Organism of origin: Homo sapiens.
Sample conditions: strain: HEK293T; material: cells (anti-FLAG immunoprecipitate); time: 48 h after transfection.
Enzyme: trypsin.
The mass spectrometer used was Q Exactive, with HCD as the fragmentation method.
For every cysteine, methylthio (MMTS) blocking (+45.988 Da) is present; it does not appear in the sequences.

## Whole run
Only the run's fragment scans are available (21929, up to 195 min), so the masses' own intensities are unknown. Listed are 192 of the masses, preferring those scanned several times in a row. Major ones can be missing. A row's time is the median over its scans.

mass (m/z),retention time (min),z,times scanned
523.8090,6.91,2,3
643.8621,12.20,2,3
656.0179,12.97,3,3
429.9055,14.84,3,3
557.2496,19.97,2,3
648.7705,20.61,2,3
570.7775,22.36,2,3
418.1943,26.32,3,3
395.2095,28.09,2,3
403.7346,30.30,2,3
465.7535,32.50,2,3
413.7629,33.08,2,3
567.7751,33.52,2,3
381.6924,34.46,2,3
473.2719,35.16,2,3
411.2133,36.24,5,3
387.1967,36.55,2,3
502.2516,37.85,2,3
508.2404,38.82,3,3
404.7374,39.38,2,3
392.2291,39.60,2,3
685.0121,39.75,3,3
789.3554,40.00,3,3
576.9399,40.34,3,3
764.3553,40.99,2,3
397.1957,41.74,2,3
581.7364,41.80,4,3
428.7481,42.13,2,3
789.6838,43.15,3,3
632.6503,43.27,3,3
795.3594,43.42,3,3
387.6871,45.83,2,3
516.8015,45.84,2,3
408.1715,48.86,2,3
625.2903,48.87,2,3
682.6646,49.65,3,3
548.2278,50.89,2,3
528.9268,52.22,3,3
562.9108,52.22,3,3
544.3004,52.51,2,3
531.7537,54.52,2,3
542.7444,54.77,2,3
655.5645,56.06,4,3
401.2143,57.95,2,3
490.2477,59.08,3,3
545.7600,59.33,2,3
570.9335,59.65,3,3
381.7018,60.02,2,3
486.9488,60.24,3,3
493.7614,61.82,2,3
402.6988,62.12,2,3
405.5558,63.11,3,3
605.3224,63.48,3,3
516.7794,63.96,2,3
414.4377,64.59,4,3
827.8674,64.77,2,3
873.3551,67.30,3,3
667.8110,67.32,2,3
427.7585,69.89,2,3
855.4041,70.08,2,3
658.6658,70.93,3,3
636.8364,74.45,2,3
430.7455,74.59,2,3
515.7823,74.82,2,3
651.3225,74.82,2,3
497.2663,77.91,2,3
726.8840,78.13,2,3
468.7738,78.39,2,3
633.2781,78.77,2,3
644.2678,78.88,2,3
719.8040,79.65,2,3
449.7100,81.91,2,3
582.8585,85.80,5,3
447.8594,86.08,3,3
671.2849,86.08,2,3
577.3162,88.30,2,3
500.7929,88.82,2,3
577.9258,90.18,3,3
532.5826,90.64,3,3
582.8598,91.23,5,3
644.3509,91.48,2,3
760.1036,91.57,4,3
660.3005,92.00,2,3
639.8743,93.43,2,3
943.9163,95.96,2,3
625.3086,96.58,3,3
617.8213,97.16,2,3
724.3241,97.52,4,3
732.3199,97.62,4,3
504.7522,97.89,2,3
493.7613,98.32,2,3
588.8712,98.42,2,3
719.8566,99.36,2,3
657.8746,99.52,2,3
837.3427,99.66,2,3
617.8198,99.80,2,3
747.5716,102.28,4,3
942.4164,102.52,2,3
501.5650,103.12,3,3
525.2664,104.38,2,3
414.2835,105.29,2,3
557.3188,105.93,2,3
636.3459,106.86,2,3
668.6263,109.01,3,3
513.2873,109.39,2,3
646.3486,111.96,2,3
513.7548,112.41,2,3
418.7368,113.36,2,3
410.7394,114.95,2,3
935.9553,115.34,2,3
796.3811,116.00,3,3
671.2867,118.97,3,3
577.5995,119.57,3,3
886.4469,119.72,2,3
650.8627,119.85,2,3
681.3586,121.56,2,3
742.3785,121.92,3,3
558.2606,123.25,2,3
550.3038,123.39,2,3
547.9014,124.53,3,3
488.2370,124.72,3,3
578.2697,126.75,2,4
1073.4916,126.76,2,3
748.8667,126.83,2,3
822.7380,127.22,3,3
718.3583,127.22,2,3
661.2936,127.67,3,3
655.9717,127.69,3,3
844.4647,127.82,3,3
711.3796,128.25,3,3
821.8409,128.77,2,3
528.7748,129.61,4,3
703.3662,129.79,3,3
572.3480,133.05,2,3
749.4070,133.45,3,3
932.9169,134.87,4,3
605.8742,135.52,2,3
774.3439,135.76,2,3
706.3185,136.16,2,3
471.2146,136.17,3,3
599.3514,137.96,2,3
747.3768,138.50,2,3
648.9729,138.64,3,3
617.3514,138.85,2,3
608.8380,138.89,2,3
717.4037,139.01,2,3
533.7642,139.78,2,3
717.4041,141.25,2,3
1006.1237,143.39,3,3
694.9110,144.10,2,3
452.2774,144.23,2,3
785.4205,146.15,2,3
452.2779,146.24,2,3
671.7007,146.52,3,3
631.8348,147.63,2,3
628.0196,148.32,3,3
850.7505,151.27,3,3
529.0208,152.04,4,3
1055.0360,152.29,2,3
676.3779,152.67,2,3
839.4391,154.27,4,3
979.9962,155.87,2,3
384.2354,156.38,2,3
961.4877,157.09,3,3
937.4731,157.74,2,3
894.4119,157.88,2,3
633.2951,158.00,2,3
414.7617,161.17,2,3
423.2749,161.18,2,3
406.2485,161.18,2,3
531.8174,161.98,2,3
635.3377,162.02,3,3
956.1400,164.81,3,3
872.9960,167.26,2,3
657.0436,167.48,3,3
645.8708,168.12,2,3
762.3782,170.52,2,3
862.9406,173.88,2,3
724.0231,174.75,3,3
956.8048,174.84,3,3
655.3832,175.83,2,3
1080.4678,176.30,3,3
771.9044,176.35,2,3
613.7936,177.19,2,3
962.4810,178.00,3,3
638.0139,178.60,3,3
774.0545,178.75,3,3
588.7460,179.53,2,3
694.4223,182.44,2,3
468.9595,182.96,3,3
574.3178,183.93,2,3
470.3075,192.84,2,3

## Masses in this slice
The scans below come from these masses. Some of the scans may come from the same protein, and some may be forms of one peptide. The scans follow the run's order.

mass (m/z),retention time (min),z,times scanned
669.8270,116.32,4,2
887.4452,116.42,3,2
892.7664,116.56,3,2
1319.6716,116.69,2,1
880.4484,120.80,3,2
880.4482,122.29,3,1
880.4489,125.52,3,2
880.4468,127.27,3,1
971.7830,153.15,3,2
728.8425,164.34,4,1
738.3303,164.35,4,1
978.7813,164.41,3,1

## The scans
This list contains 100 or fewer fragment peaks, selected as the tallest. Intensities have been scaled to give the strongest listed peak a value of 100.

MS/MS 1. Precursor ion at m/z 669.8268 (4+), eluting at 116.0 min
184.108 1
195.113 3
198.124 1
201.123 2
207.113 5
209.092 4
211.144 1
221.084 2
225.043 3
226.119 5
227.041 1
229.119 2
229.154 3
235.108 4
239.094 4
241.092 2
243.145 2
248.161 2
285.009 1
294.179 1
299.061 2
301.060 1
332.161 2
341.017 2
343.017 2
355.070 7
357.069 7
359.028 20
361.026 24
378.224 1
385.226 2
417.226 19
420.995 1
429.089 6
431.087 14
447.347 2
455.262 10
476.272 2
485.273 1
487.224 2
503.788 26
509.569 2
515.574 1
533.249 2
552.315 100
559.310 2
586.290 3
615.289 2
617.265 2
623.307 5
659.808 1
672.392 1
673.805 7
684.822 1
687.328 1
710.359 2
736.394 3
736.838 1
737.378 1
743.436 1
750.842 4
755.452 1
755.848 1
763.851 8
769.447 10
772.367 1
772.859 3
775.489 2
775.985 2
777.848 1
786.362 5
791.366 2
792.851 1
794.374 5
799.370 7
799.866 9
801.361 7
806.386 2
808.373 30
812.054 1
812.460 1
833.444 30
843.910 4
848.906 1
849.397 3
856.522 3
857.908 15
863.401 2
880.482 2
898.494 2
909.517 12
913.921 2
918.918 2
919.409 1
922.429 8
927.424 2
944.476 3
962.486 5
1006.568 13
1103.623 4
Peptide: NKPQQNLQEDLPTAVEPLM(+15.99)EVTK plus a calcium ion in place of two protons (+37.947 Da), site not determined
Probability correct: 0.90
Peak identities:
226.119: b(2)-NH3
243.145: b(2)
248.161: y(2)
385.226: y(7)-CH4SO^2+
417.226: y(7)^2+
476.272: y(4)
487.224: internal-EPLM(+15.99)
559.310: y(5)-CH4SO
586.290: internal-PLM(+15.99)EV
617.265: b(10)^2+
623.307: y(5)
672.392: y(6)-CH4SO
673.805: b(11)^2+
710.359: b(6)
736.394: y(6)
763.851: b(13)-H2O^2+
769.447: y(7)-CH4SO
772.859: b(13)^2+
799.370: b(14)-H2O^2+
799.866: b(14)-NH3^2+
808.373: b(14)^2+
833.444: y(7)
848.906: b(15)-H2O^2+
849.397: b(15)-NH3^2+
857.908: b(15)^2+
863.401: y(15)^2+
898.494: y(8)-CH4SO
913.921: b(16)-NH3^2+
918.918: y(16)-NH3^2+
922.429: b(16)^2+
927.424: y(16)^2+
944.476: y(8)-H2O
962.486: y(8)

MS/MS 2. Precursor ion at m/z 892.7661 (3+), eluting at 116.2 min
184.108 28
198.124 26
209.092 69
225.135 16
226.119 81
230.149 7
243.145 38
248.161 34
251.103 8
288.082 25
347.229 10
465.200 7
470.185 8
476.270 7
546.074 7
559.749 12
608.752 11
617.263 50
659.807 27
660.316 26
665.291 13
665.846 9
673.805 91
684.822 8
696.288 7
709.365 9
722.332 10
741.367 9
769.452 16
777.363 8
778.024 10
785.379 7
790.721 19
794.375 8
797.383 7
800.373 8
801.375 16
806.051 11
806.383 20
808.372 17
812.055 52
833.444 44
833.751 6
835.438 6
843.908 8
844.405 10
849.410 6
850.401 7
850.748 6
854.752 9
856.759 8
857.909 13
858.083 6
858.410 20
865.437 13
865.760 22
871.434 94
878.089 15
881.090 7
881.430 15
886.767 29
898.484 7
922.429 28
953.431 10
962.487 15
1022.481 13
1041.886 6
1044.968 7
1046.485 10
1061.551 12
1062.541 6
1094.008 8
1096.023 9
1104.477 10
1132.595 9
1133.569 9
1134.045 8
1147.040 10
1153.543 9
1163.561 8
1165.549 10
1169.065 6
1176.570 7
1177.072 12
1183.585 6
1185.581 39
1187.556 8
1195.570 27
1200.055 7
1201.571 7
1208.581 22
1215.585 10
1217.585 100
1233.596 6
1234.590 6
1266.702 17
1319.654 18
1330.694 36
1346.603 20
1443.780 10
Same neutral mass as scan 1, at another charge and at about the same time. Shared peaks include that scan's b(11)^2+, b(14)^2+, b(15)^2+, b(16)^2+, y(2), y(4), y(7) and y(8).
Peptide: NKPQQNLQEDLPTAVEPLM(+15.99)EVTK, carrying a calcium ion in place of two protons (+37.947 Da) at an undetermined site
Probability correct: 0.90
Peak identities:
225.135: b(2)-H2O
226.119: b(2)-NH3
230.149: y(2)-H2O
243.145: b(2)
248.161: y(2)
347.229: y(3)
476.270: y(4)
608.752: b(10)-NH3^2+
617.263: b(10)^2+
665.291: b(11)-NH3^2+
665.846: y(12)^2+
673.805: b(11)^2+
709.365: internal-PQQNLQ
722.332: b(12)^2+
808.372: b(14)^2+
812.055: y(21)^3+
833.444: y(7)
854.752: y(22)^3+
857.909: b(15)^2+
858.410: b(15)^2+ M+1
871.434: parent-CH4SO^3+
886.767: parent-H2O^3+
898.484: y(8)-CH4SO
922.429: b(16)^2+
962.487: y(8)
1061.551: y(9)
1062.541: b(9)-H2O
1096.023: y(19)-H2O^2+
1132.595: y(10)
1185.581: y(21)-CH4SO^2+
1208.581: y(21)-H2O^2+
1217.585: y(21)^2+
1266.702: y(12)-CH4SO
1330.694: y(12)
1346.603: b(11)
1443.780: y(13)

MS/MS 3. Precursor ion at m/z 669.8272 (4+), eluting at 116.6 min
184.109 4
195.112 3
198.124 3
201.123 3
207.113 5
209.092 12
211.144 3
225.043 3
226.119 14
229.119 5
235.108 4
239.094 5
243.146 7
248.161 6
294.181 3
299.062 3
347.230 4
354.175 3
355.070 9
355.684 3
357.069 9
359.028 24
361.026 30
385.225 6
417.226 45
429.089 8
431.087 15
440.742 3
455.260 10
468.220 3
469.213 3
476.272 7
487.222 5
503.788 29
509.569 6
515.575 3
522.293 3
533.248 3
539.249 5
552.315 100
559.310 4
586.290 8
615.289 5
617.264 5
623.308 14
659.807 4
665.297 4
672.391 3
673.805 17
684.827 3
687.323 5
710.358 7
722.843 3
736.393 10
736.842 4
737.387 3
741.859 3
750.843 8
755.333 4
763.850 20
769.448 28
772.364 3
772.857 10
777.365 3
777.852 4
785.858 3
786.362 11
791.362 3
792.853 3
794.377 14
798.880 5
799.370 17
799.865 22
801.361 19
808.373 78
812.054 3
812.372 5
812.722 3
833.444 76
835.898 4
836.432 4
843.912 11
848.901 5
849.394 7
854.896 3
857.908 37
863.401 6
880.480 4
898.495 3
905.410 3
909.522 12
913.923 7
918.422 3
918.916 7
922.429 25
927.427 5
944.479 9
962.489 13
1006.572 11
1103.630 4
Same precursor as scan 1. The peaks in common include scan 1's y(4), y(5), y(6), y(7), y(7)^2+, y(8), y(15)^2+ and y(16)^2+.
Peptide: NKPQQNLQEDLPTAVEPLM(+15.99)EVTK + a calcium ion in place of two protons (+37.947 Da) (site open)
Probability correct: 0.90
Peak identities:
201.123: internal-VT
211.144: internal-LP
226.119: b(2)-NH3
229.119: internal-VE
243.146: b(2)
248.161: y(2)
347.230: y(3)
354.175: internal-PQQ
355.684: b(6)^2+
385.225: y(7)-CH4SO^2+
417.226: y(7)^2+
468.220: internal-PQQN
476.272: y(4)
487.222: internal-EPLM(+15.99)
559.310: y(5)-CH4SO
586.290: internal-PLM(+15.99)EV
617.264: b(10)^2+
623.308: y(5)
665.297: b(11)-NH3^2+
672.391: y(6)-CH4SO
673.805: b(11)^2+
710.358: b(6)
736.393: y(6)
763.850: b(13)-H2O^2+
769.448: y(7)-CH4SO
772.857: b(13)^2+
798.880: y(14)^2+
799.370: b(14)-H2O^2+
799.865: b(14)-NH3^2+
808.373: b(14)^2+
833.444: y(7)
848.901: b(15)-H2O^2+
849.394: b(15)-NH3^2+
857.908: b(15)^2+
863.401: y(15)^2+
898.495: y(8)-CH4SO
913.923: b(16)-NH3^2+
918.422: y(16)-H2O^2+
918.916: y(16)-NH3^2+
922.429: b(16)^2+
927.427: y(16)^2+
944.479: y(8)-H2O
962.489: y(8)

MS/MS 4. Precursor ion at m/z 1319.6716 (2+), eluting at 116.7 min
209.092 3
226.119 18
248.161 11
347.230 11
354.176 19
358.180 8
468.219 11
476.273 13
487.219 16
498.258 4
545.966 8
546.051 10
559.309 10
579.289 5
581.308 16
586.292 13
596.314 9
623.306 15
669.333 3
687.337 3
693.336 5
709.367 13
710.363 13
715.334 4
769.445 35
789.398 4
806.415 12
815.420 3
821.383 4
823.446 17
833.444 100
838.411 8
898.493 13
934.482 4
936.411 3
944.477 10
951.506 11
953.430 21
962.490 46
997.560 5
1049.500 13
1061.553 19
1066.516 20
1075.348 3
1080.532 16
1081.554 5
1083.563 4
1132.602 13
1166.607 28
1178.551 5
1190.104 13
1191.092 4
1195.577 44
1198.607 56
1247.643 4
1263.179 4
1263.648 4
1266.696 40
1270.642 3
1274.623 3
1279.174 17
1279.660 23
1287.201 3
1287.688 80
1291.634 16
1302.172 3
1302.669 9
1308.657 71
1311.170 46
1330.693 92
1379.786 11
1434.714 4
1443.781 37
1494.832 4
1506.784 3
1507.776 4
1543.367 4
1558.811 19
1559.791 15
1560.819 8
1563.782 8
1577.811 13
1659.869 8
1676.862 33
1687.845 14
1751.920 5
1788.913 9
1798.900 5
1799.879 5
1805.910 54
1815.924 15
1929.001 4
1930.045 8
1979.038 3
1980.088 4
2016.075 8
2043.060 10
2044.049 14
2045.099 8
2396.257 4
Compared with scan 2, the neutral mass is about 37.95 Da lighter. The peaks in common include that scan's y(3), y(4), y(7), y(8), y(9), y(10), y(12) and y(13). Shifted by that mass, divided by the ion's charge: that scan's b(11) to 1308.657, b(14)^2+ to 789.398, y(21)^2+ to 1198.607.
Peptide: NKPQQNLQEDLPTAVEPLM(+15.99)EVTK
Probability correct: 0.99
Peak identities:
226.119: b(2)-NH3
248.161: y(2)
347.230: y(3)
354.176: internal-PQQ
358.180: internal-PLM(+15.99)
468.219: internal-PQQN
476.273: y(4)
498.258: internal-PTAVE
559.309: y(5)-CH4SO
579.289: b(5)-NH3
581.308: internal-PQQNL
586.292: internal-PLM(+15.99)EV
596.314: b(5)
623.306: y(5)
687.337: internal-PLM(+15.99)EVT
693.336: b(6)-NH3
709.367: internal-PQQNLQ
710.363: b(6)
769.445: y(7)-CH4SO
789.398: b(14)^2+
806.415: b(7)-NH3
815.420: y(7)-H2O
823.446: b(7)
833.444: y(7)
898.493: y(8)-CH4SO
934.482: b(8)-NH3
944.477: y(8)-H2O
951.506: b(8)
962.490: y(8)
997.560: y(9)-CH4SO
1061.553: y(9)
1080.532: b(9)
1132.602: y(10)
1166.607: y(21)-CH4SO^2+
1178.551: b(10)-NH3
1190.104: y(21)-NH3^2+
1195.577: b(10)
1198.607: y(21)^2+
1266.696: y(12)-CH4SO
1291.634: b(11)-NH3
1308.657: b(11)
1311.170: parent-NH3^2+
1330.693: y(12)
1379.786: y(13)-CH4SO
1443.781: y(13)
1506.784: b(13)
1507.776: b(13) M+1
1558.811: y(14)
1559.791: b(14)-H2O
1577.811: b(14)
1676.862: b(15)
1687.845: y(15)
1751.920: y(16)-CH4SO
1798.900: y(16)-NH3
1805.910: b(16)
1815.924: y(16)
1929.001: y(17)
1979.038: y(18)-CH4SO
2016.075: b(18)
2043.060: y(18)
2044.049: y(18) M+1

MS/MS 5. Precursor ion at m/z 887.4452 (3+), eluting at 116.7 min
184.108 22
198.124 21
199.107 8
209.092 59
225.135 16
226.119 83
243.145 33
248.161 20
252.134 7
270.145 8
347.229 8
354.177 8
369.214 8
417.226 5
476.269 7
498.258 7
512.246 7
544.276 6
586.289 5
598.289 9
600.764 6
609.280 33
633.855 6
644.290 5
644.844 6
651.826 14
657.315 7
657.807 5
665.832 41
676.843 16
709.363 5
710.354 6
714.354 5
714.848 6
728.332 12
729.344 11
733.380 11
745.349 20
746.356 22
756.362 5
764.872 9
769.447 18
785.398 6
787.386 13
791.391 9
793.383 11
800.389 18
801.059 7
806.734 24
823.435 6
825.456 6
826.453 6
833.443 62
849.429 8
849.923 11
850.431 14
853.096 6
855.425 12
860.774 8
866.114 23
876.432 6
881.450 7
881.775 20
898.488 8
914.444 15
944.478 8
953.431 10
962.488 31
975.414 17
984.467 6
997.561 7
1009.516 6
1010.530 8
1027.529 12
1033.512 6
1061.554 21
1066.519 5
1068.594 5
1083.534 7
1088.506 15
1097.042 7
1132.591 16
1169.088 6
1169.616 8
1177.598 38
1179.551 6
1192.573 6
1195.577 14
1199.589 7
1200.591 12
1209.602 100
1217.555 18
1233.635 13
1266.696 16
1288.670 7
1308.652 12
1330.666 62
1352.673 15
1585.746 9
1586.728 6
Peptide: no reliable match

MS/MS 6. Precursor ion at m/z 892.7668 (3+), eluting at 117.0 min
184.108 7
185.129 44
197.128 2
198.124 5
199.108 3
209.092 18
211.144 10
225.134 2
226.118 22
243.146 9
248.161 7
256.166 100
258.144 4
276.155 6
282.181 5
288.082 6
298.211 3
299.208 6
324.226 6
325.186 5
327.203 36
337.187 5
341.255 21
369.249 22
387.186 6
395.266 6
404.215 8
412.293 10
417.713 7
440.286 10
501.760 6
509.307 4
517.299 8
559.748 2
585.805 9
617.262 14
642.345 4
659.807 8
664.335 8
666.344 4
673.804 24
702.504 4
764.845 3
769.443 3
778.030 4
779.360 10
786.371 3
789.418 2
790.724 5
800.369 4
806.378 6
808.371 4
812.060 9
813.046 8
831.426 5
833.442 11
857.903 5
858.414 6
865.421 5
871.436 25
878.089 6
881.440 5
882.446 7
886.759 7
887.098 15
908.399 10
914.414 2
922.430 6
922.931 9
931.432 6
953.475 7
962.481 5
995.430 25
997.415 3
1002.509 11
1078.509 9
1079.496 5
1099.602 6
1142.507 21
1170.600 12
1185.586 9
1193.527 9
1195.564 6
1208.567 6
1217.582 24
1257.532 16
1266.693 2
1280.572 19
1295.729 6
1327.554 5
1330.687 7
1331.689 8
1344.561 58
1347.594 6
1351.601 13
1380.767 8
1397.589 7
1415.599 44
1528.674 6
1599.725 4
Peptide: NKPQQNLQEDLPTAVEPLM(+15.99)EVTK with a calcium ion in place of two protons (+37.947 Da) (unlocalised)
Probability correct: 0.30
Peak identities:
225.134: b(2)-H2O
226.118: b(2)-NH3
243.146: b(2)
248.161: y(2)
559.748: b(9)^2+
617.262: b(10)^2+
673.804: b(11)^2+
769.443: y(7)-CH4SO
808.371: b(14)^2+
833.442: y(7)
857.903: b(15)^2+
871.436: parent-CH4SO^3+
886.759: parent-H2O^3+
887.098: parent-NH3^3+
922.430: b(16)^2+
922.931: b(16)^2+ M+1
962.481: y(8)
1208.567: y(21)-H2O^2+
1217.582: y(21)^2+
1266.693: y(12)-CH4SO
1330.687: y(12)
1331.689: y(12) M+1

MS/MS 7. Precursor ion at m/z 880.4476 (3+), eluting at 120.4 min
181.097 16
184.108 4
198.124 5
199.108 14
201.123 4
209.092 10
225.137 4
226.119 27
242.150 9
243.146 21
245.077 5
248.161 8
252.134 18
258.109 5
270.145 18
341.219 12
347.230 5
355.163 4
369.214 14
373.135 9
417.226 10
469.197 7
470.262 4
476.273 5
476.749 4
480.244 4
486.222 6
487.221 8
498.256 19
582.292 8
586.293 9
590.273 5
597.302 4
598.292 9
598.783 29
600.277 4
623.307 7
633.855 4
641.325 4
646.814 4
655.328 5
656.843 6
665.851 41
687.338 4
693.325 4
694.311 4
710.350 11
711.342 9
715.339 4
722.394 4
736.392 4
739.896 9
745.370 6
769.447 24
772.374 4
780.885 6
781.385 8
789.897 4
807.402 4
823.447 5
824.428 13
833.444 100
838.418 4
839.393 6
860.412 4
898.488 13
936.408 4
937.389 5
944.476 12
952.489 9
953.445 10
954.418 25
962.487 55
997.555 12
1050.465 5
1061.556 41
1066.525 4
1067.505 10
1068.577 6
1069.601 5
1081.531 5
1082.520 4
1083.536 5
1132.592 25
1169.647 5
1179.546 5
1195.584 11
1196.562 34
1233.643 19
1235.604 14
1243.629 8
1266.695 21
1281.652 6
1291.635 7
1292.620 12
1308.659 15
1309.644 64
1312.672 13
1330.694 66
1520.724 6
Peptide: NKPQQ(+0.98)NLQEDLPTAVEPLM(+15.99)EVTK
Probability correct: 0.45
Other contenders: NKPQ(+0.98)QNLQEDLPTAVEPLM(+15.99)EVTK (confidence 0.45); NKPQQN(+0.98)LQEDLPTAVEPLM(+15.99)EVTK (confidence 0.05)
Positional isomers that this scan does not fully resolve.
Peak identities (first sequence):
181.097: internal-PT-H2O
199.108: internal-PT
201.123: internal-VT
225.137: b(2)-H2O
226.119: b(2)-NH3
242.150: internal-LQ
243.146: b(2)
245.077: internal-ED
248.161: y(2)
252.134: internal-PTA-H2O
258.109: internal-QQ(+0.98)
270.145: internal-PTA
347.230: y(3)
355.163: internal-PQQ(+0.98)
369.214: internal-PTAV
373.135: internal-QED
417.226: y(7)^2+
476.273: y(4)
476.749: b(8)^2+
486.222: internal-LQED
487.221: internal-EPLM(+15.99)
498.256: internal-PTAVE
582.292: internal-PQQ(+0.98)NL
586.293: internal-PLM(+15.99)EV
590.273: b(10)-NH3^2+
597.302: b(5)
598.783: b(10)^2+
623.307: y(5)
633.855: y(12)-CH4SO^2+
646.814: b(11)-NH3^2+
655.328: b(11)^2+
656.843: y(12)-H2O^2+
665.851: y(12)^2+
687.338: internal-PLM(+15.99)EVT
693.325: b(6)-H2O
694.311: b(6)-NH3
710.350: internal-PQQ(+0.98)NLQ
711.342: b(6)
722.394: y(13)^2+
736.392: y(6)
745.370: b(13)-H2O^2+
769.447: y(7)-CH4SO
780.885: b(14)-H2O^2+
781.385: b(14)-NH3^2+
789.897: b(14)^2+
807.402: b(7)-NH3
824.428: b(7)
833.444: y(7)
898.488: y(8)-CH4SO
944.476: y(8)-H2O
952.489: b(8)
962.487: y(8)
997.555: y(9)-CH4SO
1061.556: y(9)
1081.531: b(9)
1132.592: y(10)
1169.647: y(11)-CH4SO
1196.562: b(10)
1233.643: y(11)
1266.695: y(12)-CH4SO
1281.652: a(11)
1291.635: b(11)-H2O
1292.620: b(11)-NH3
1309.644: b(11)
1312.672: y(12)-H2O
1330.694: y(12)

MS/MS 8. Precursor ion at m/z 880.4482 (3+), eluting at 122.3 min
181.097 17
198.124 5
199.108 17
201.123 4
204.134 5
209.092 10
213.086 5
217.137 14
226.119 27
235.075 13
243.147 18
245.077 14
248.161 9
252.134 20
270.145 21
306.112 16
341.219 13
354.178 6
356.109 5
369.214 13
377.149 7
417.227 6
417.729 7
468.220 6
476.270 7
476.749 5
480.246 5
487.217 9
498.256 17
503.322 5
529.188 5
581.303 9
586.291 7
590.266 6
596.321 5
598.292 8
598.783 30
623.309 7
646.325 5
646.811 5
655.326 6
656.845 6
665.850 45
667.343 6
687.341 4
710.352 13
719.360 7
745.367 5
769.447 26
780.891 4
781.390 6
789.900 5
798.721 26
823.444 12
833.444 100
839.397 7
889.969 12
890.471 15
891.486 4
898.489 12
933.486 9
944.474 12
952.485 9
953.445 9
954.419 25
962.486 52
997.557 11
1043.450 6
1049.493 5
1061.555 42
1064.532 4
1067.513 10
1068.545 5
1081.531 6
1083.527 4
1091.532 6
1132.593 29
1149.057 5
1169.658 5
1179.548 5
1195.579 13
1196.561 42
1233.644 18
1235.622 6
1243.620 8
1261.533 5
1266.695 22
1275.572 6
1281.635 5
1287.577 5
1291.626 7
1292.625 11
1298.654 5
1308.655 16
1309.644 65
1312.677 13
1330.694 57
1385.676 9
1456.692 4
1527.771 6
Compared with scan 4, this peptide measures about 0.99 Da heavier. Shared peaks include scan 4's y(2), y(4), y(5), y(7), y(8), y(9), y(10) and y(12). Shifted by that mass, divided by the ion's charge: that scan's b(8) to 952.485, b(9) to 1081.531, b(10) to 1196.561, b(11) to 1309.644, b(14)^2+ to 789.900.
Peptide: NKPQQNLQ(+0.98)EDLPTAVEPLM(+15.99)EVTK
Probability correct: 0.98
Peak identities:
181.097: internal-PT-H2O
199.108: internal-PT
201.123: internal-VT
226.119: b(2)-NH3
243.147: b(2)
245.077: internal-ED
248.161: y(2)
252.134: internal-PTA-H2O
270.145: internal-PTA
354.178: internal-PQQ
369.214: internal-PTAV
417.227: y(7)^2+
417.729: y(7)^2+ M+1
468.220: internal-PQQN
476.270: y(4)
476.749: b(8)^2+
498.256: internal-PTAVE
581.303: internal-PQQNL
586.291: internal-PLM(+15.99)EV
590.266: b(10)-NH3^2+
596.321: b(5)
598.783: b(10)^2+
623.309: y(5)
646.325: b(11)-H2O^2+
646.811: b(11)-NH3^2+
655.326: b(11)^2+
656.845: y(12)-H2O^2+
665.850: y(12)^2+
687.341: internal-PLM(+15.99)EVT
710.352: b(6)
719.360: y(6)-NH3
745.367: b(13)-H2O^2+
769.447: y(7)-CH4SO
780.891: b(14)-H2O^2+
781.390: b(14)-NH3^2+
789.900: b(14)^2+
823.444: b(7)
833.444: y(7)
898.489: y(8)-CH4SO
944.474: y(8)-H2O
952.485: b(8)
962.486: y(8)
997.557: y(9)-CH4SO
1061.555: y(9)
1081.531: b(9)
1132.593: y(10)
1179.548: b(10)-NH3
1196.561: b(10)
1233.644: y(11)
1266.695: y(12)-CH4SO
1291.626: b(11)-H2O
1292.625: b(11)-NH3
1309.644: b(11)
1312.677: y(12)-H2O
1330.694: y(12)

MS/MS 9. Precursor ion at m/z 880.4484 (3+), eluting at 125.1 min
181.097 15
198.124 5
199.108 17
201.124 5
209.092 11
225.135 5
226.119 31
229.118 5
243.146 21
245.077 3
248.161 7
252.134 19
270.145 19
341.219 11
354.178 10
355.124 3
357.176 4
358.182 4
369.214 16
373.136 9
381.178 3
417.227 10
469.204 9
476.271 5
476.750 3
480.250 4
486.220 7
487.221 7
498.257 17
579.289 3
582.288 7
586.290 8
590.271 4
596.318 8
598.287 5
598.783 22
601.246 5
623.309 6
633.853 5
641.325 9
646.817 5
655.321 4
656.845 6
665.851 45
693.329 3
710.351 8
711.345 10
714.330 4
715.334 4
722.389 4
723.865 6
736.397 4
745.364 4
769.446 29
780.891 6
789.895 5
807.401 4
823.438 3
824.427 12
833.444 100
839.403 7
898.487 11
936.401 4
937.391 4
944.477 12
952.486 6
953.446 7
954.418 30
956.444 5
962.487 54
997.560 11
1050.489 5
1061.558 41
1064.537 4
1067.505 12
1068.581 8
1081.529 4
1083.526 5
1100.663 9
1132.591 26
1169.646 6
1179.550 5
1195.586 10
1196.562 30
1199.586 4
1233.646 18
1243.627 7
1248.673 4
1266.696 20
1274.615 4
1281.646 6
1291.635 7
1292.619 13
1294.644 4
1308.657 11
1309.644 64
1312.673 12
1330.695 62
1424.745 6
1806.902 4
Same precursor as scan 8, but 3 min later. A modification may sit on another residue here, which would move the fragments between the two sites. Recurring here: scan 8's y(7), y(7)^2+, y(8), y(9), y(10), y(11), y(12) and y(12)^2+.
Peptide: NKPQQN(+0.98)LQEDLPTAVEPLM(+15.99)EVTK
Probability correct: 0.95
Peak identities:
181.097: internal-PT-H2O
199.108: internal-PT
201.124: internal-VT
225.135: b(2)-H2O
226.119: b(2)-NH3
229.118: internal-N(+0.98)L
243.146: b(2)
245.077: internal-ED
248.161: y(2)
252.134: internal-PTA-H2O
270.145: internal-PTA
354.178: internal-PQQ
355.124: internal-QED-H2O
357.176: internal-QN(+0.98)L
358.182: internal-PLM(+15.99)
369.214: internal-PTAV
373.136: internal-QED
417.227: y(7)^2+
469.204: internal-PQQN(+0.98)
476.271: y(4)
476.750: b(8)^2+
486.220: internal-N(+0.98)LQE
487.221: internal-EPLM(+15.99)
498.257: internal-PTAVE
579.289: b(5)-NH3
582.288: internal-PQQN(+0.98)L
586.290: internal-PLM(+15.99)EV
590.271: b(10)-NH3^2+
596.318: b(5)
598.783: b(10)^2+
623.309: y(5)
633.853: y(12)-CH4SO^2+
646.817: b(11)-NH3^2+
655.321: b(11)^2+
656.845: y(12)-H2O^2+
665.851: y(12)^2+
693.329: b(6)-H2O
710.351: internal-PQQN(+0.98)LQ
711.345: b(6)
722.389: y(13)^2+
736.397: y(6)
745.364: b(13)-H2O^2+
769.446: y(7)-CH4SO
780.891: b(14)-H2O^2+
789.895: b(14)^2+
807.401: b(7)-NH3
824.427: b(7)
833.444: y(7)
898.487: y(8)-CH4SO
944.477: y(8)-H2O
952.486: b(8)
962.487: y(8)
997.560: y(9)-CH4SO
1061.558: y(9)
1081.529: b(9)
1132.591: y(10)
1169.646: y(11)-CH4SO
1196.562: b(10)
1233.646: y(11)
1266.696: y(12)-CH4SO
1281.646: a(11)
1291.635: b(11)-H2O
1292.619: b(11)-NH3
1309.644: b(11)
1312.673: y(12)-H2O
1330.695: y(12)
1806.902: b(16)

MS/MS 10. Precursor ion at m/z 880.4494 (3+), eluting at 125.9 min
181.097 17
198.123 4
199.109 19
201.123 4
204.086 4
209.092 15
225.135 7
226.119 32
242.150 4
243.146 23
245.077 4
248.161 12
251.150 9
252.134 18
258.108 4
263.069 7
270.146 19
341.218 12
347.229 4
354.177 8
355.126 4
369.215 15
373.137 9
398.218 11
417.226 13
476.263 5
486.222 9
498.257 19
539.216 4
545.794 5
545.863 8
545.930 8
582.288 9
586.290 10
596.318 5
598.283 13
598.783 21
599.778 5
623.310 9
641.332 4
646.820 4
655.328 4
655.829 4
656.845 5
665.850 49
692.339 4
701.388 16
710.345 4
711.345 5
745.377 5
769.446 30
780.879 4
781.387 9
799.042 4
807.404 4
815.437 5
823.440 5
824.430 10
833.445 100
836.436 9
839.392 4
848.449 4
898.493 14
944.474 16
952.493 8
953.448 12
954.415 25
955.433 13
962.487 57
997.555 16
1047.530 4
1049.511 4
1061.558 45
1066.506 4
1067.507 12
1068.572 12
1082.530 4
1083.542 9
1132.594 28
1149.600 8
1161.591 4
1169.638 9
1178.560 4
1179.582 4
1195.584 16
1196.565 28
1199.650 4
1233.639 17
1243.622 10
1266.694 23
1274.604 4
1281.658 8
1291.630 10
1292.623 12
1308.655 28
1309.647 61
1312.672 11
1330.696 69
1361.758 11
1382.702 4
The same precursor as scan 9. Shared peaks include that scan's y(7), y(7)^2+, y(8), y(9), y(10), y(11), y(12) and y(12)^2+.
Peptide: NKPQQN(+0.98)LQEDLPTAVEPLM(+15.99)EVTK
Probability correct: 0.95
Peak identities:
181.097: internal-PT-H2O
199.109: internal-PT
201.123: internal-VT
225.135: b(2)-H2O
226.119: b(2)-NH3
242.150: internal-LQ
243.146: b(2)
245.077: internal-ED
248.161: y(2)
252.134: internal-PTA-H2O
258.108: internal-QE
270.146: internal-PTA
347.229: y(3)
354.177: internal-PQQ
355.126: internal-QED-H2O
369.215: internal-PTAV
373.137: internal-QED
417.226: y(7)^2+
486.222: internal-N(+0.98)LQE
498.257: internal-PTAVE
582.288: internal-PQQN(+0.98)L
586.290: internal-PLM(+15.99)EV
596.318: b(5)
598.783: b(10)^2+
623.310: y(5)
646.820: b(11)-NH3^2+
655.328: b(11)^2+
655.829: b(11)^2+ M+1
656.845: y(12)-H2O^2+
665.850: y(12)^2+
710.345: internal-PQQN(+0.98)LQ
711.345: b(6)
745.377: b(13)-H2O^2+
769.446: y(7)-CH4SO
780.879: b(14)-H2O^2+
781.387: b(14)-NH3^2+
807.404: b(7)-NH3
815.437: y(7)-H2O
824.430: b(7)
833.445: y(7)
898.493: y(8)-CH4SO
944.474: y(8)-H2O
952.493: b(8)
962.487: y(8)
997.555: y(9)-CH4SO
1061.558: y(9)
1082.530: b(19)^2+
1132.594: y(10)
1169.638: y(11)-CH4SO
1178.560: b(10)-H2O
1196.565: b(10)
1233.639: y(11)
1266.694: y(12)-CH4SO
1291.630: b(11)-H2O
1292.623: b(11)-NH3
1309.647: b(11)
1312.672: y(12)-H2O
1330.696: y(12)

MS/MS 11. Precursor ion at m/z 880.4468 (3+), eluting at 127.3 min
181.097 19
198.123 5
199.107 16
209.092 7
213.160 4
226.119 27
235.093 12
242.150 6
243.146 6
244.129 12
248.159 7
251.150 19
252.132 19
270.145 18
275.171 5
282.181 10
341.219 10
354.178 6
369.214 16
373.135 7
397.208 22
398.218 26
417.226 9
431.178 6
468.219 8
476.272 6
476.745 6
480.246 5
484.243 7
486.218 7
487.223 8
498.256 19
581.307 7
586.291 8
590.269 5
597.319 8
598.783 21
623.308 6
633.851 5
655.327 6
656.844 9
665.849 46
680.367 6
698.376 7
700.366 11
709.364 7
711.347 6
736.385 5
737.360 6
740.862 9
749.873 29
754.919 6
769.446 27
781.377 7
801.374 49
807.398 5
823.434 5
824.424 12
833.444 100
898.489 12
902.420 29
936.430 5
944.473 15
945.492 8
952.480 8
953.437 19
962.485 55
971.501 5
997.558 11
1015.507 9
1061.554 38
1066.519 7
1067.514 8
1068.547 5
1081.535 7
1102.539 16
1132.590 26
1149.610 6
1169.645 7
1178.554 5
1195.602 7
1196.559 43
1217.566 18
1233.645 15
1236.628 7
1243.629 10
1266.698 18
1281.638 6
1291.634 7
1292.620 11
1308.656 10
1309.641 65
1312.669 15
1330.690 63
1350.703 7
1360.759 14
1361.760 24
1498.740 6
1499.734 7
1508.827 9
Peptide: NKPQQN(+0.98)LQEDLPTAVEPLM(+15.99)EVTK
Probability correct: 0.45
Other contenders: N(+0.98)KPQQNLQEDLPTAVEPLM(+15.99)EVTK (confidence 0.25); NKPQQ(+0.98)NLQEDLPTAVEPLM(+15.99)EVTK (confidence 0.15); NKPQ(+0.98)QNLQEDLPTAVEPLM(+15.99)EVTK (confidence 0.10)
Positional isomers that this scan does not fully resolve.
Peak identities (first sequence):
181.097: internal-PT-H2O
199.107: internal-PT
226.119: b(2)-NH3
242.150: internal-LQ
243.146: b(2)
248.159: y(2)
252.132: internal-PTA-H2O
270.145: internal-PTA
354.178: internal-PQQ
369.214: internal-PTAV
373.135: internal-QED
397.208: internal-AVEP
417.226: y(7)^2+
476.272: y(4)
476.745: b(8)^2+
486.218: internal-N(+0.98)LQE
487.223: internal-EPLM(+15.99)
498.256: internal-PTAVE
586.291: internal-PLM(+15.99)EV
590.269: b(10)-NH3^2+
598.783: b(10)^2+
623.308: y(5)
633.851: y(12)-CH4SO^2+
655.327: b(11)^2+
656.844: y(12)-H2O^2+
665.849: y(12)^2+
711.347: b(6)
736.385: y(6)
769.446: y(7)-CH4SO
781.377: b(14)-NH3^2+
807.398: b(7)-NH3
824.424: b(7)
833.444: y(7)
898.489: y(8)-CH4SO
944.473: y(8)-H2O
952.480: b(8)
962.485: y(8)
997.558: y(9)-CH4SO
1061.554: y(9)
1081.535: b(9)
1132.590: y(10)
1169.645: y(11)-CH4SO
1178.554: b(10)-H2O
1196.559: b(10)
1233.645: y(11)
1266.698: y(12)-CH4SO
1281.638: a(11)
1291.634: b(11)-H2O
1292.620: b(11)-NH3
1309.641: b(11)
1312.669: y(12)-H2O
1330.690: y(12)

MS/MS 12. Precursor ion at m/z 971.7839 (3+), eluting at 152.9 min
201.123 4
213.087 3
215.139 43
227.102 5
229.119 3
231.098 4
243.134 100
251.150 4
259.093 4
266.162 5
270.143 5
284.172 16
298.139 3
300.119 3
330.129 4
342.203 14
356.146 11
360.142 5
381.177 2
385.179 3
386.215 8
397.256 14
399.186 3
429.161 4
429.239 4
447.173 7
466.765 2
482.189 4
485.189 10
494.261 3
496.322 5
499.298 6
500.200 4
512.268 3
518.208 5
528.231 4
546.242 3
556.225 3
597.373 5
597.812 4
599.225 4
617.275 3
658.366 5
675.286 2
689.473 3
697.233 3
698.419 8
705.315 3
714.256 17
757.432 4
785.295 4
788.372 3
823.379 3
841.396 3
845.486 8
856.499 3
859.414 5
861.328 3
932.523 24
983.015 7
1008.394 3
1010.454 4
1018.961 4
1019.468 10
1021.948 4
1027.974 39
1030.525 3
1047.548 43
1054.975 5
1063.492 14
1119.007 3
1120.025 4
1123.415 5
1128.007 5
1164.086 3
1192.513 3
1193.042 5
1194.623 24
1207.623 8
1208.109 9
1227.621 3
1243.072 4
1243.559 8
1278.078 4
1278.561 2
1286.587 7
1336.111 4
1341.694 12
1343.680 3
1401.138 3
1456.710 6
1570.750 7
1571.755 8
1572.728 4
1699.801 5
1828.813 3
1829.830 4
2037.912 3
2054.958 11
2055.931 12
Peptide: IEVSTEEAPEEENDFFN(+0.98)SFTTVLHK
Probability correct: 0.99
Peak identities:
201.123: internal-TV
213.087: internal-TE-H2O
215.139: a(2)
227.102: internal-PE
229.119: internal-EV
231.098: internal-TE
243.134: b(2)
251.150: internal-LH
259.093: internal-EE
266.162: y(2)-H2O
284.172: y(2)
298.139: internal-EAP
330.129: internal-EEA
342.203: b(3)
356.146: internal-PEE
360.142: internal-TEE
397.256: y(3)
429.239: b(4)
447.173: internal-STEE
466.765: y(8)^2+
485.189: internal-PEEE
496.322: y(4)
512.268: b(5)-H2O
597.373: y(5)
597.812: y(10)^2+
698.419: y(6)
714.256: internal-PEEEND
788.372: b(7)
841.396: b(8)-H2O
845.486: y(7)
859.414: b(8)
932.523: y(8)
1018.961: y(17)-H2O^2+
1019.468: y(17)-NH3^2+
1027.974: y(17)^2+
1030.525: y(9)-NH3
1047.548: y(9)
1054.975: y(18)-NH3^2+
1063.492: y(18)^2+
1119.007: y(19)-H2O^2+
1128.007: y(19)^2+
1192.513: y(20)^2+
1194.623: y(10)
1243.072: y(21)^2+
1278.078: y(22)-NH3^2+
1286.587: y(22)^2+
1336.111: y(23)^2+
1341.694: y(11)
1456.710: y(12)
1570.750: y(13)
1571.755: y(13) M+1
1699.801: y(14)
1828.813: y(15)
1829.830: y(15) M+1
2037.912: y(17)-NH3
2054.958: y(17)

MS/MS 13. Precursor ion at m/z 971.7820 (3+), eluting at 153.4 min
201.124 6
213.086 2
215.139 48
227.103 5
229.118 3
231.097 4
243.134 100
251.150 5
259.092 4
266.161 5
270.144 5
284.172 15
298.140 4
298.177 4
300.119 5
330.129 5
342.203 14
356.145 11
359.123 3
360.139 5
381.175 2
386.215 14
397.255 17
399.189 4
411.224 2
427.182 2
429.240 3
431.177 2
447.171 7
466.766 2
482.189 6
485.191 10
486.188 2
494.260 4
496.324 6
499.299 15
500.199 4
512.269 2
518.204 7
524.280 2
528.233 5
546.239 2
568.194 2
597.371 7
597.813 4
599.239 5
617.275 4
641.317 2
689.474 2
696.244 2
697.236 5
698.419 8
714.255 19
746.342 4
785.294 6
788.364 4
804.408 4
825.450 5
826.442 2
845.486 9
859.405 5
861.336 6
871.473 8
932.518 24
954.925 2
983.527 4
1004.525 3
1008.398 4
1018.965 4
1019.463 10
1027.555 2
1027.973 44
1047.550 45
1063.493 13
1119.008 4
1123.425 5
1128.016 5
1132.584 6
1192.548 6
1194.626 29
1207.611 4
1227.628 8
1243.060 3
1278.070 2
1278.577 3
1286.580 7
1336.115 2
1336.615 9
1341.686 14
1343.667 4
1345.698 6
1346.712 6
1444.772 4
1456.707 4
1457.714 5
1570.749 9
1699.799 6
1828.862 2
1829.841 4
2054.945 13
The same precursor as scan 12. Shared peaks include that scan's y(14), y(17), y(17)^2+, y(18)^2+, y(19)^2+, y(21)^2+, y(22)^2+ and y(23)^2+.
Peptide: IEVSTEEAPEEENDFFN(+0.98)SFTTVLHK
Probability correct: 0.99
Peak identities:
201.124: internal-TV
213.086: internal-TE-H2O
215.139: a(2)
227.103: internal-PE
229.118: internal-EV
231.097: internal-TE
243.134: b(2)
251.150: internal-LH
259.092: internal-EE
266.161: y(2)-H2O
284.172: y(2)
298.140: internal-EAP
330.129: internal-EEA
342.203: b(3)
356.145: internal-PEE
359.123: internal-END
360.139: internal-TEE
397.255: y(3)
411.224: b(4)-H2O
427.182: internal-EEAP
429.240: b(4)
431.177: internal-TEEA
447.171: internal-STEE
466.766: y(8)^2+
485.191: internal-PEEE
496.324: y(4)
512.269: b(5)-H2O
524.280: y(9)^2+
597.371: y(5)
597.813: y(10)^2+
641.317: b(6)-H2O
698.419: y(6)
714.255: internal-PEEEND
788.364: b(7)
845.486: y(7)
859.405: b(8)
932.518: y(8)
1018.965: y(17)-H2O^2+
1019.463: y(17)-NH3^2+
1027.973: y(17)^2+
1047.550: y(9)
1063.493: y(18)^2+
1119.008: y(19)-H2O^2+
1128.016: y(19)^2+
1192.548: y(20)^2+
1194.626: y(10)
1243.060: y(21)^2+
1278.070: y(22)-NH3^2+
1278.577: y(22)-NH3^2+ M+1
1286.580: y(22)^2+
1336.115: y(23)^2+
1341.686: y(11)
1456.707: y(12)
1457.714: y(12) M+1
1570.749: y(13)
1699.799: y(14)
1828.862: y(15)
2054.945: y(17)

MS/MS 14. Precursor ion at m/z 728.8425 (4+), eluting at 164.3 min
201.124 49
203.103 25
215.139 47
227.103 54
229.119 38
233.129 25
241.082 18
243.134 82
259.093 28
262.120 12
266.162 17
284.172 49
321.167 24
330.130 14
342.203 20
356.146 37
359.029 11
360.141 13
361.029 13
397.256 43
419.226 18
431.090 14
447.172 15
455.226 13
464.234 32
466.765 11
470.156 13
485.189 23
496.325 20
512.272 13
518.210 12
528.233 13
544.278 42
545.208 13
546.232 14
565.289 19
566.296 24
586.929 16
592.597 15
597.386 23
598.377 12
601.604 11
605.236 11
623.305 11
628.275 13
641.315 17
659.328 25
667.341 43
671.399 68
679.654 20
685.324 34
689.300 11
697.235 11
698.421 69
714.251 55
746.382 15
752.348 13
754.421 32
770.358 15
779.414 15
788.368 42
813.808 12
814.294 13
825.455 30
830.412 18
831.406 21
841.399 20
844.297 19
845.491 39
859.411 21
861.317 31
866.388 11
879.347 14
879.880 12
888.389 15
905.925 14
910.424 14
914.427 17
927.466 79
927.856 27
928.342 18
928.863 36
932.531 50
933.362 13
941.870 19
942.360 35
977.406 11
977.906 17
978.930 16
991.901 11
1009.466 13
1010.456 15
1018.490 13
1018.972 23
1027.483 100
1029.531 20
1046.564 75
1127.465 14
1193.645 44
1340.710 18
Relative to scan 13, the neutral mass is about 0.98 Da lighter. Recurring here: that scan's b(8), y(2), y(3), y(4), y(6), y(7), y(8) and y(8)^2+. Shifted by that mass, divided by the ion's charge: that scan's y(9) to 1046.564, y(10) to 1193.645, y(11) to 1340.710, y(17)^2+ to 1027.483.
Peptide: IEVSTEEAPEEENDFFNSFTTVLHK
Probability correct: 0.99
Peak identities:
215.139: a(2)
243.134: b(2)
266.162: y(2)-H2O
284.172: y(2)
330.130: internal-EEA
342.203: b(3)
356.146: internal-PEE
360.141: internal-TEE
397.256: y(3)
447.172: internal-STEE
466.765: y(8)^2+
485.189: internal-PEEE
496.325: y(4)
512.272: b(5)-H2O
641.315: b(6)-H2O
659.328: b(6)
685.324: y(17)^3+
698.421: y(6)
770.358: b(7)-H2O
788.368: b(7)
831.406: a(8)
841.399: b(8)-H2O
845.491: y(7)
859.411: b(8)
905.925: y(15)-NH3^2+
914.427: y(15)^2+
932.531: y(8)
1018.972: y(17)-NH3^2+
1027.483: y(17)^2+
1029.531: y(9)-NH3
1046.564: y(9)
1193.645: y(10)
1340.710: y(11)

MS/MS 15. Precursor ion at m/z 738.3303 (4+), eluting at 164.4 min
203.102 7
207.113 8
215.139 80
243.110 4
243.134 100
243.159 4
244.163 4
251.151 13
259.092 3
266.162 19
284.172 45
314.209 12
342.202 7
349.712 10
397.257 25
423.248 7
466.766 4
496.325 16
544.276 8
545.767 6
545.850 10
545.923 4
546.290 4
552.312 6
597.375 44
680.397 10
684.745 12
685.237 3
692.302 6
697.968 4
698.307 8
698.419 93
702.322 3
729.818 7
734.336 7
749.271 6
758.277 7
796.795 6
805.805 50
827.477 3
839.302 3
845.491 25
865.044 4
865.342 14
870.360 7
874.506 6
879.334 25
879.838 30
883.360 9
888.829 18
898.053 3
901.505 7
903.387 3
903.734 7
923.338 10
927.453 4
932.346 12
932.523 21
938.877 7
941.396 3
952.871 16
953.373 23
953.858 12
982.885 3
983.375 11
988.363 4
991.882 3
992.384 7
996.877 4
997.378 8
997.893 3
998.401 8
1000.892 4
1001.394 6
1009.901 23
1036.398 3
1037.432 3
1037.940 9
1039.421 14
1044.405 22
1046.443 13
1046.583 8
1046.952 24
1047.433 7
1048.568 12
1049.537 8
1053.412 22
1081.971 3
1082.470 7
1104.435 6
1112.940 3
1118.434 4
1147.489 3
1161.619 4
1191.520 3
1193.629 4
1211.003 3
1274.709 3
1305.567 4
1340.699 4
Against scan 14, the neutral mass is about 37.95 Da heavier. The peaks in common include that scan's y(4), y(6), y(7), y(8), y(8)^2+, y(9), y(10) and y(11). Moved by the same mass, divided by the ion's charge: scan 14's y(17)^2+ to 1046.443, y(17)^3+ to 697.968.
Peptide: IEVSTEEAPEEENDFFNSFTTVLHK plus a potassium ion in place of a proton (+37.956 Da), site not determined
Probability correct: 0.90
Peak identities:
203.102: internal-TT
215.139: a(2)
243.134: b(2)
251.151: internal-LH
259.092: internal-EE
266.162: y(2)-H2O
284.172: y(2)
314.209: a(3)
342.202: b(3)
349.712: y(6)^2+
397.257: y(3)
423.248: y(7)^2+
466.766: y(8)^2+
496.325: y(4)
597.375: y(5)
680.397: y(6)-H2O
697.968: y(17)^3+
698.307: y(17)^3+ M+1
698.419: y(6)
827.477: y(7)-H2O
845.491: y(7)
870.360: y(22)^3+
903.387: y(23)^3+
932.523: y(8)
1037.432: y(17)-H2O^2+
1037.940: y(17)-NH3^2+
1046.443: y(17)^2+
1046.583: y(9)
1046.952: y(17)^2+ M+1
1081.971: y(18)^2+
1082.470: y(18)^2+ M+1
1193.629: y(10)
1211.003: y(20)^2+
1340.699: y(11)

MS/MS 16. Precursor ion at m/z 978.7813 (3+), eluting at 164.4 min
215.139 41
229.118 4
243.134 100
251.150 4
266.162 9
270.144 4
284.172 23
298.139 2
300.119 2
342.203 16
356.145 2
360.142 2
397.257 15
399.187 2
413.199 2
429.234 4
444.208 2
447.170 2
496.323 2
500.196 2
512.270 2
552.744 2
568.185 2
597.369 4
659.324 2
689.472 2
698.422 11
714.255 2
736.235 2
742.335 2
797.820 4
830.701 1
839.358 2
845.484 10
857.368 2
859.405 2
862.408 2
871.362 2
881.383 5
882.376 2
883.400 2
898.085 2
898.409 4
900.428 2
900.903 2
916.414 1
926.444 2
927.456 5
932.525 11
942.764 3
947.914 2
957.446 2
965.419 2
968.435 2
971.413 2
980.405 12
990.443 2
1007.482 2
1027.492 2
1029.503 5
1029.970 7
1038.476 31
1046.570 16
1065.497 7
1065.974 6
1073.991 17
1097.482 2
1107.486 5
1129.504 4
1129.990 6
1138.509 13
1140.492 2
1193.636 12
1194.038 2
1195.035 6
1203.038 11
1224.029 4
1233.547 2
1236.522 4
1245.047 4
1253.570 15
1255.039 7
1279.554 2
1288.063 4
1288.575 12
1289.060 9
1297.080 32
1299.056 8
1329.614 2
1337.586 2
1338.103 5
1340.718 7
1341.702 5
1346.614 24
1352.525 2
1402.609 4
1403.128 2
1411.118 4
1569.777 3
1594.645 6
Compared with scan 14, this peptide measures about 21.98 Da heavier. Recurring here: that scan's y(3), y(4), y(6), y(7), y(8), y(9), y(10) and y(11). Shifted by that mass, divided by the ion's charge: scan 14's y(17)^2+ to 1038.476.
Peptide: IEVSTEEAPEEENDFFNSFTTVLHK and a sodium ion in place of a proton (+21.982 Da), position not fixed by the fragments
Probability correct: 0.90
Peak identities:
215.139: a(2)
229.118: internal-EV
243.134: b(2)
251.150: internal-LH
266.162: y(2)-H2O
284.172: y(2)
298.139: internal-EAP
342.203: b(3)
360.142: internal-TEE
397.257: y(3)
429.234: b(4)
447.170: internal-STEE
496.323: y(4)
512.270: b(5)-H2O
597.369: y(5)
659.324: b(6)
698.422: y(6)
845.484: y(7)
859.405: b(8)
932.525: y(8)
1029.970: y(17)-NH3^2+
1038.476: y(17)^2+
1046.570: y(9)
1073.991: y(18)^2+
1107.486: b(10)
1129.504: y(19)-H2O^2+
1129.990: y(19)-NH3^2+
1138.509: y(19)^2+
1193.636: y(10)
1194.038: y(20)-H2O^2+
1203.038: y(20)^2+
1236.522: b(11)
1245.047: y(21)-NH3^2+
1253.570: y(21)^2+
1288.063: y(22)-H2O^2+
1288.575: y(22)-NH3^2+
1297.080: y(22)^2+
1337.586: y(23)-H2O^2+
1338.103: y(23)-NH3^2+
1340.718: y(11)
1346.614: y(23)^2+
1402.609: y(24)-NH3^2+
1411.118: y(24)^2+
1569.777: y(13)
1594.645: b(14)

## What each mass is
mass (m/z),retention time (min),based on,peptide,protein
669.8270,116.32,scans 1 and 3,NKPQQNLQEDLPTAVEPLM(+15.99)EVTK with a calcium ion in place of two protons (+37.947 Da) (unlocalised),PHF3
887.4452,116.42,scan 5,unlabelled,-
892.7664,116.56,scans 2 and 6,"NKPQQNLQEDLPTAVEPLM(+15.99)EVTK and a calcium ion in place of two protons (+37.947 Da), position not fixed by the fragments",PHF3
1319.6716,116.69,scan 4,NKPQQNLQEDLPTAVEPLM(+15.99)EVTK,PHF3
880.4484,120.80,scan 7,NKPQQ(+0.98)NLQEDLPTAVEPLM(+15.99)EVTK (site uncertain),PHF3
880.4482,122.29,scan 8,NKPQQNLQ(+0.98)EDLPTAVEPLM(+15.99)EVTK,PHF3
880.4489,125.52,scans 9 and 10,NKPQQN(+0.98)LQEDLPTAVEPLM(+15.99)EVTK,PHF3
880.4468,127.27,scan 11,NKPQQN(+0.98)LQEDLPTAVEPLM(+15.99)EVTK (site uncertain),PHF3
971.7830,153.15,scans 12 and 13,IEVSTEEAPEEENDFFN(+0.98)SFTTVLHK,PHF3
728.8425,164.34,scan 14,IEVSTEEAPEEENDFFNSFTTVLHK,PHF3
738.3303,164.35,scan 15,"IEVSTEEAPEEENDFFNSFTTVLHK and a potassium ion in place of a proton (+37.956 Da), position not fixed by the fragments",PHF3
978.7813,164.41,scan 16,"IEVSTEEAPEEENDFFNSFTTVLHK and a sodium ion in place of a proton (+21.982 Da), position not fixed by the fragments",PHF3

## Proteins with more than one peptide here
- Scans 1, 2, 3, 4, 7, 8, 9, 10, 11, 12, 13, 14, 15 and 16: 2 peptides of PHD finger protein 3 (PHF3, Q92576). These scans cover residues 1384-1408 and 1411-1433 of its 2039 residues. Scan 6 may belong here too.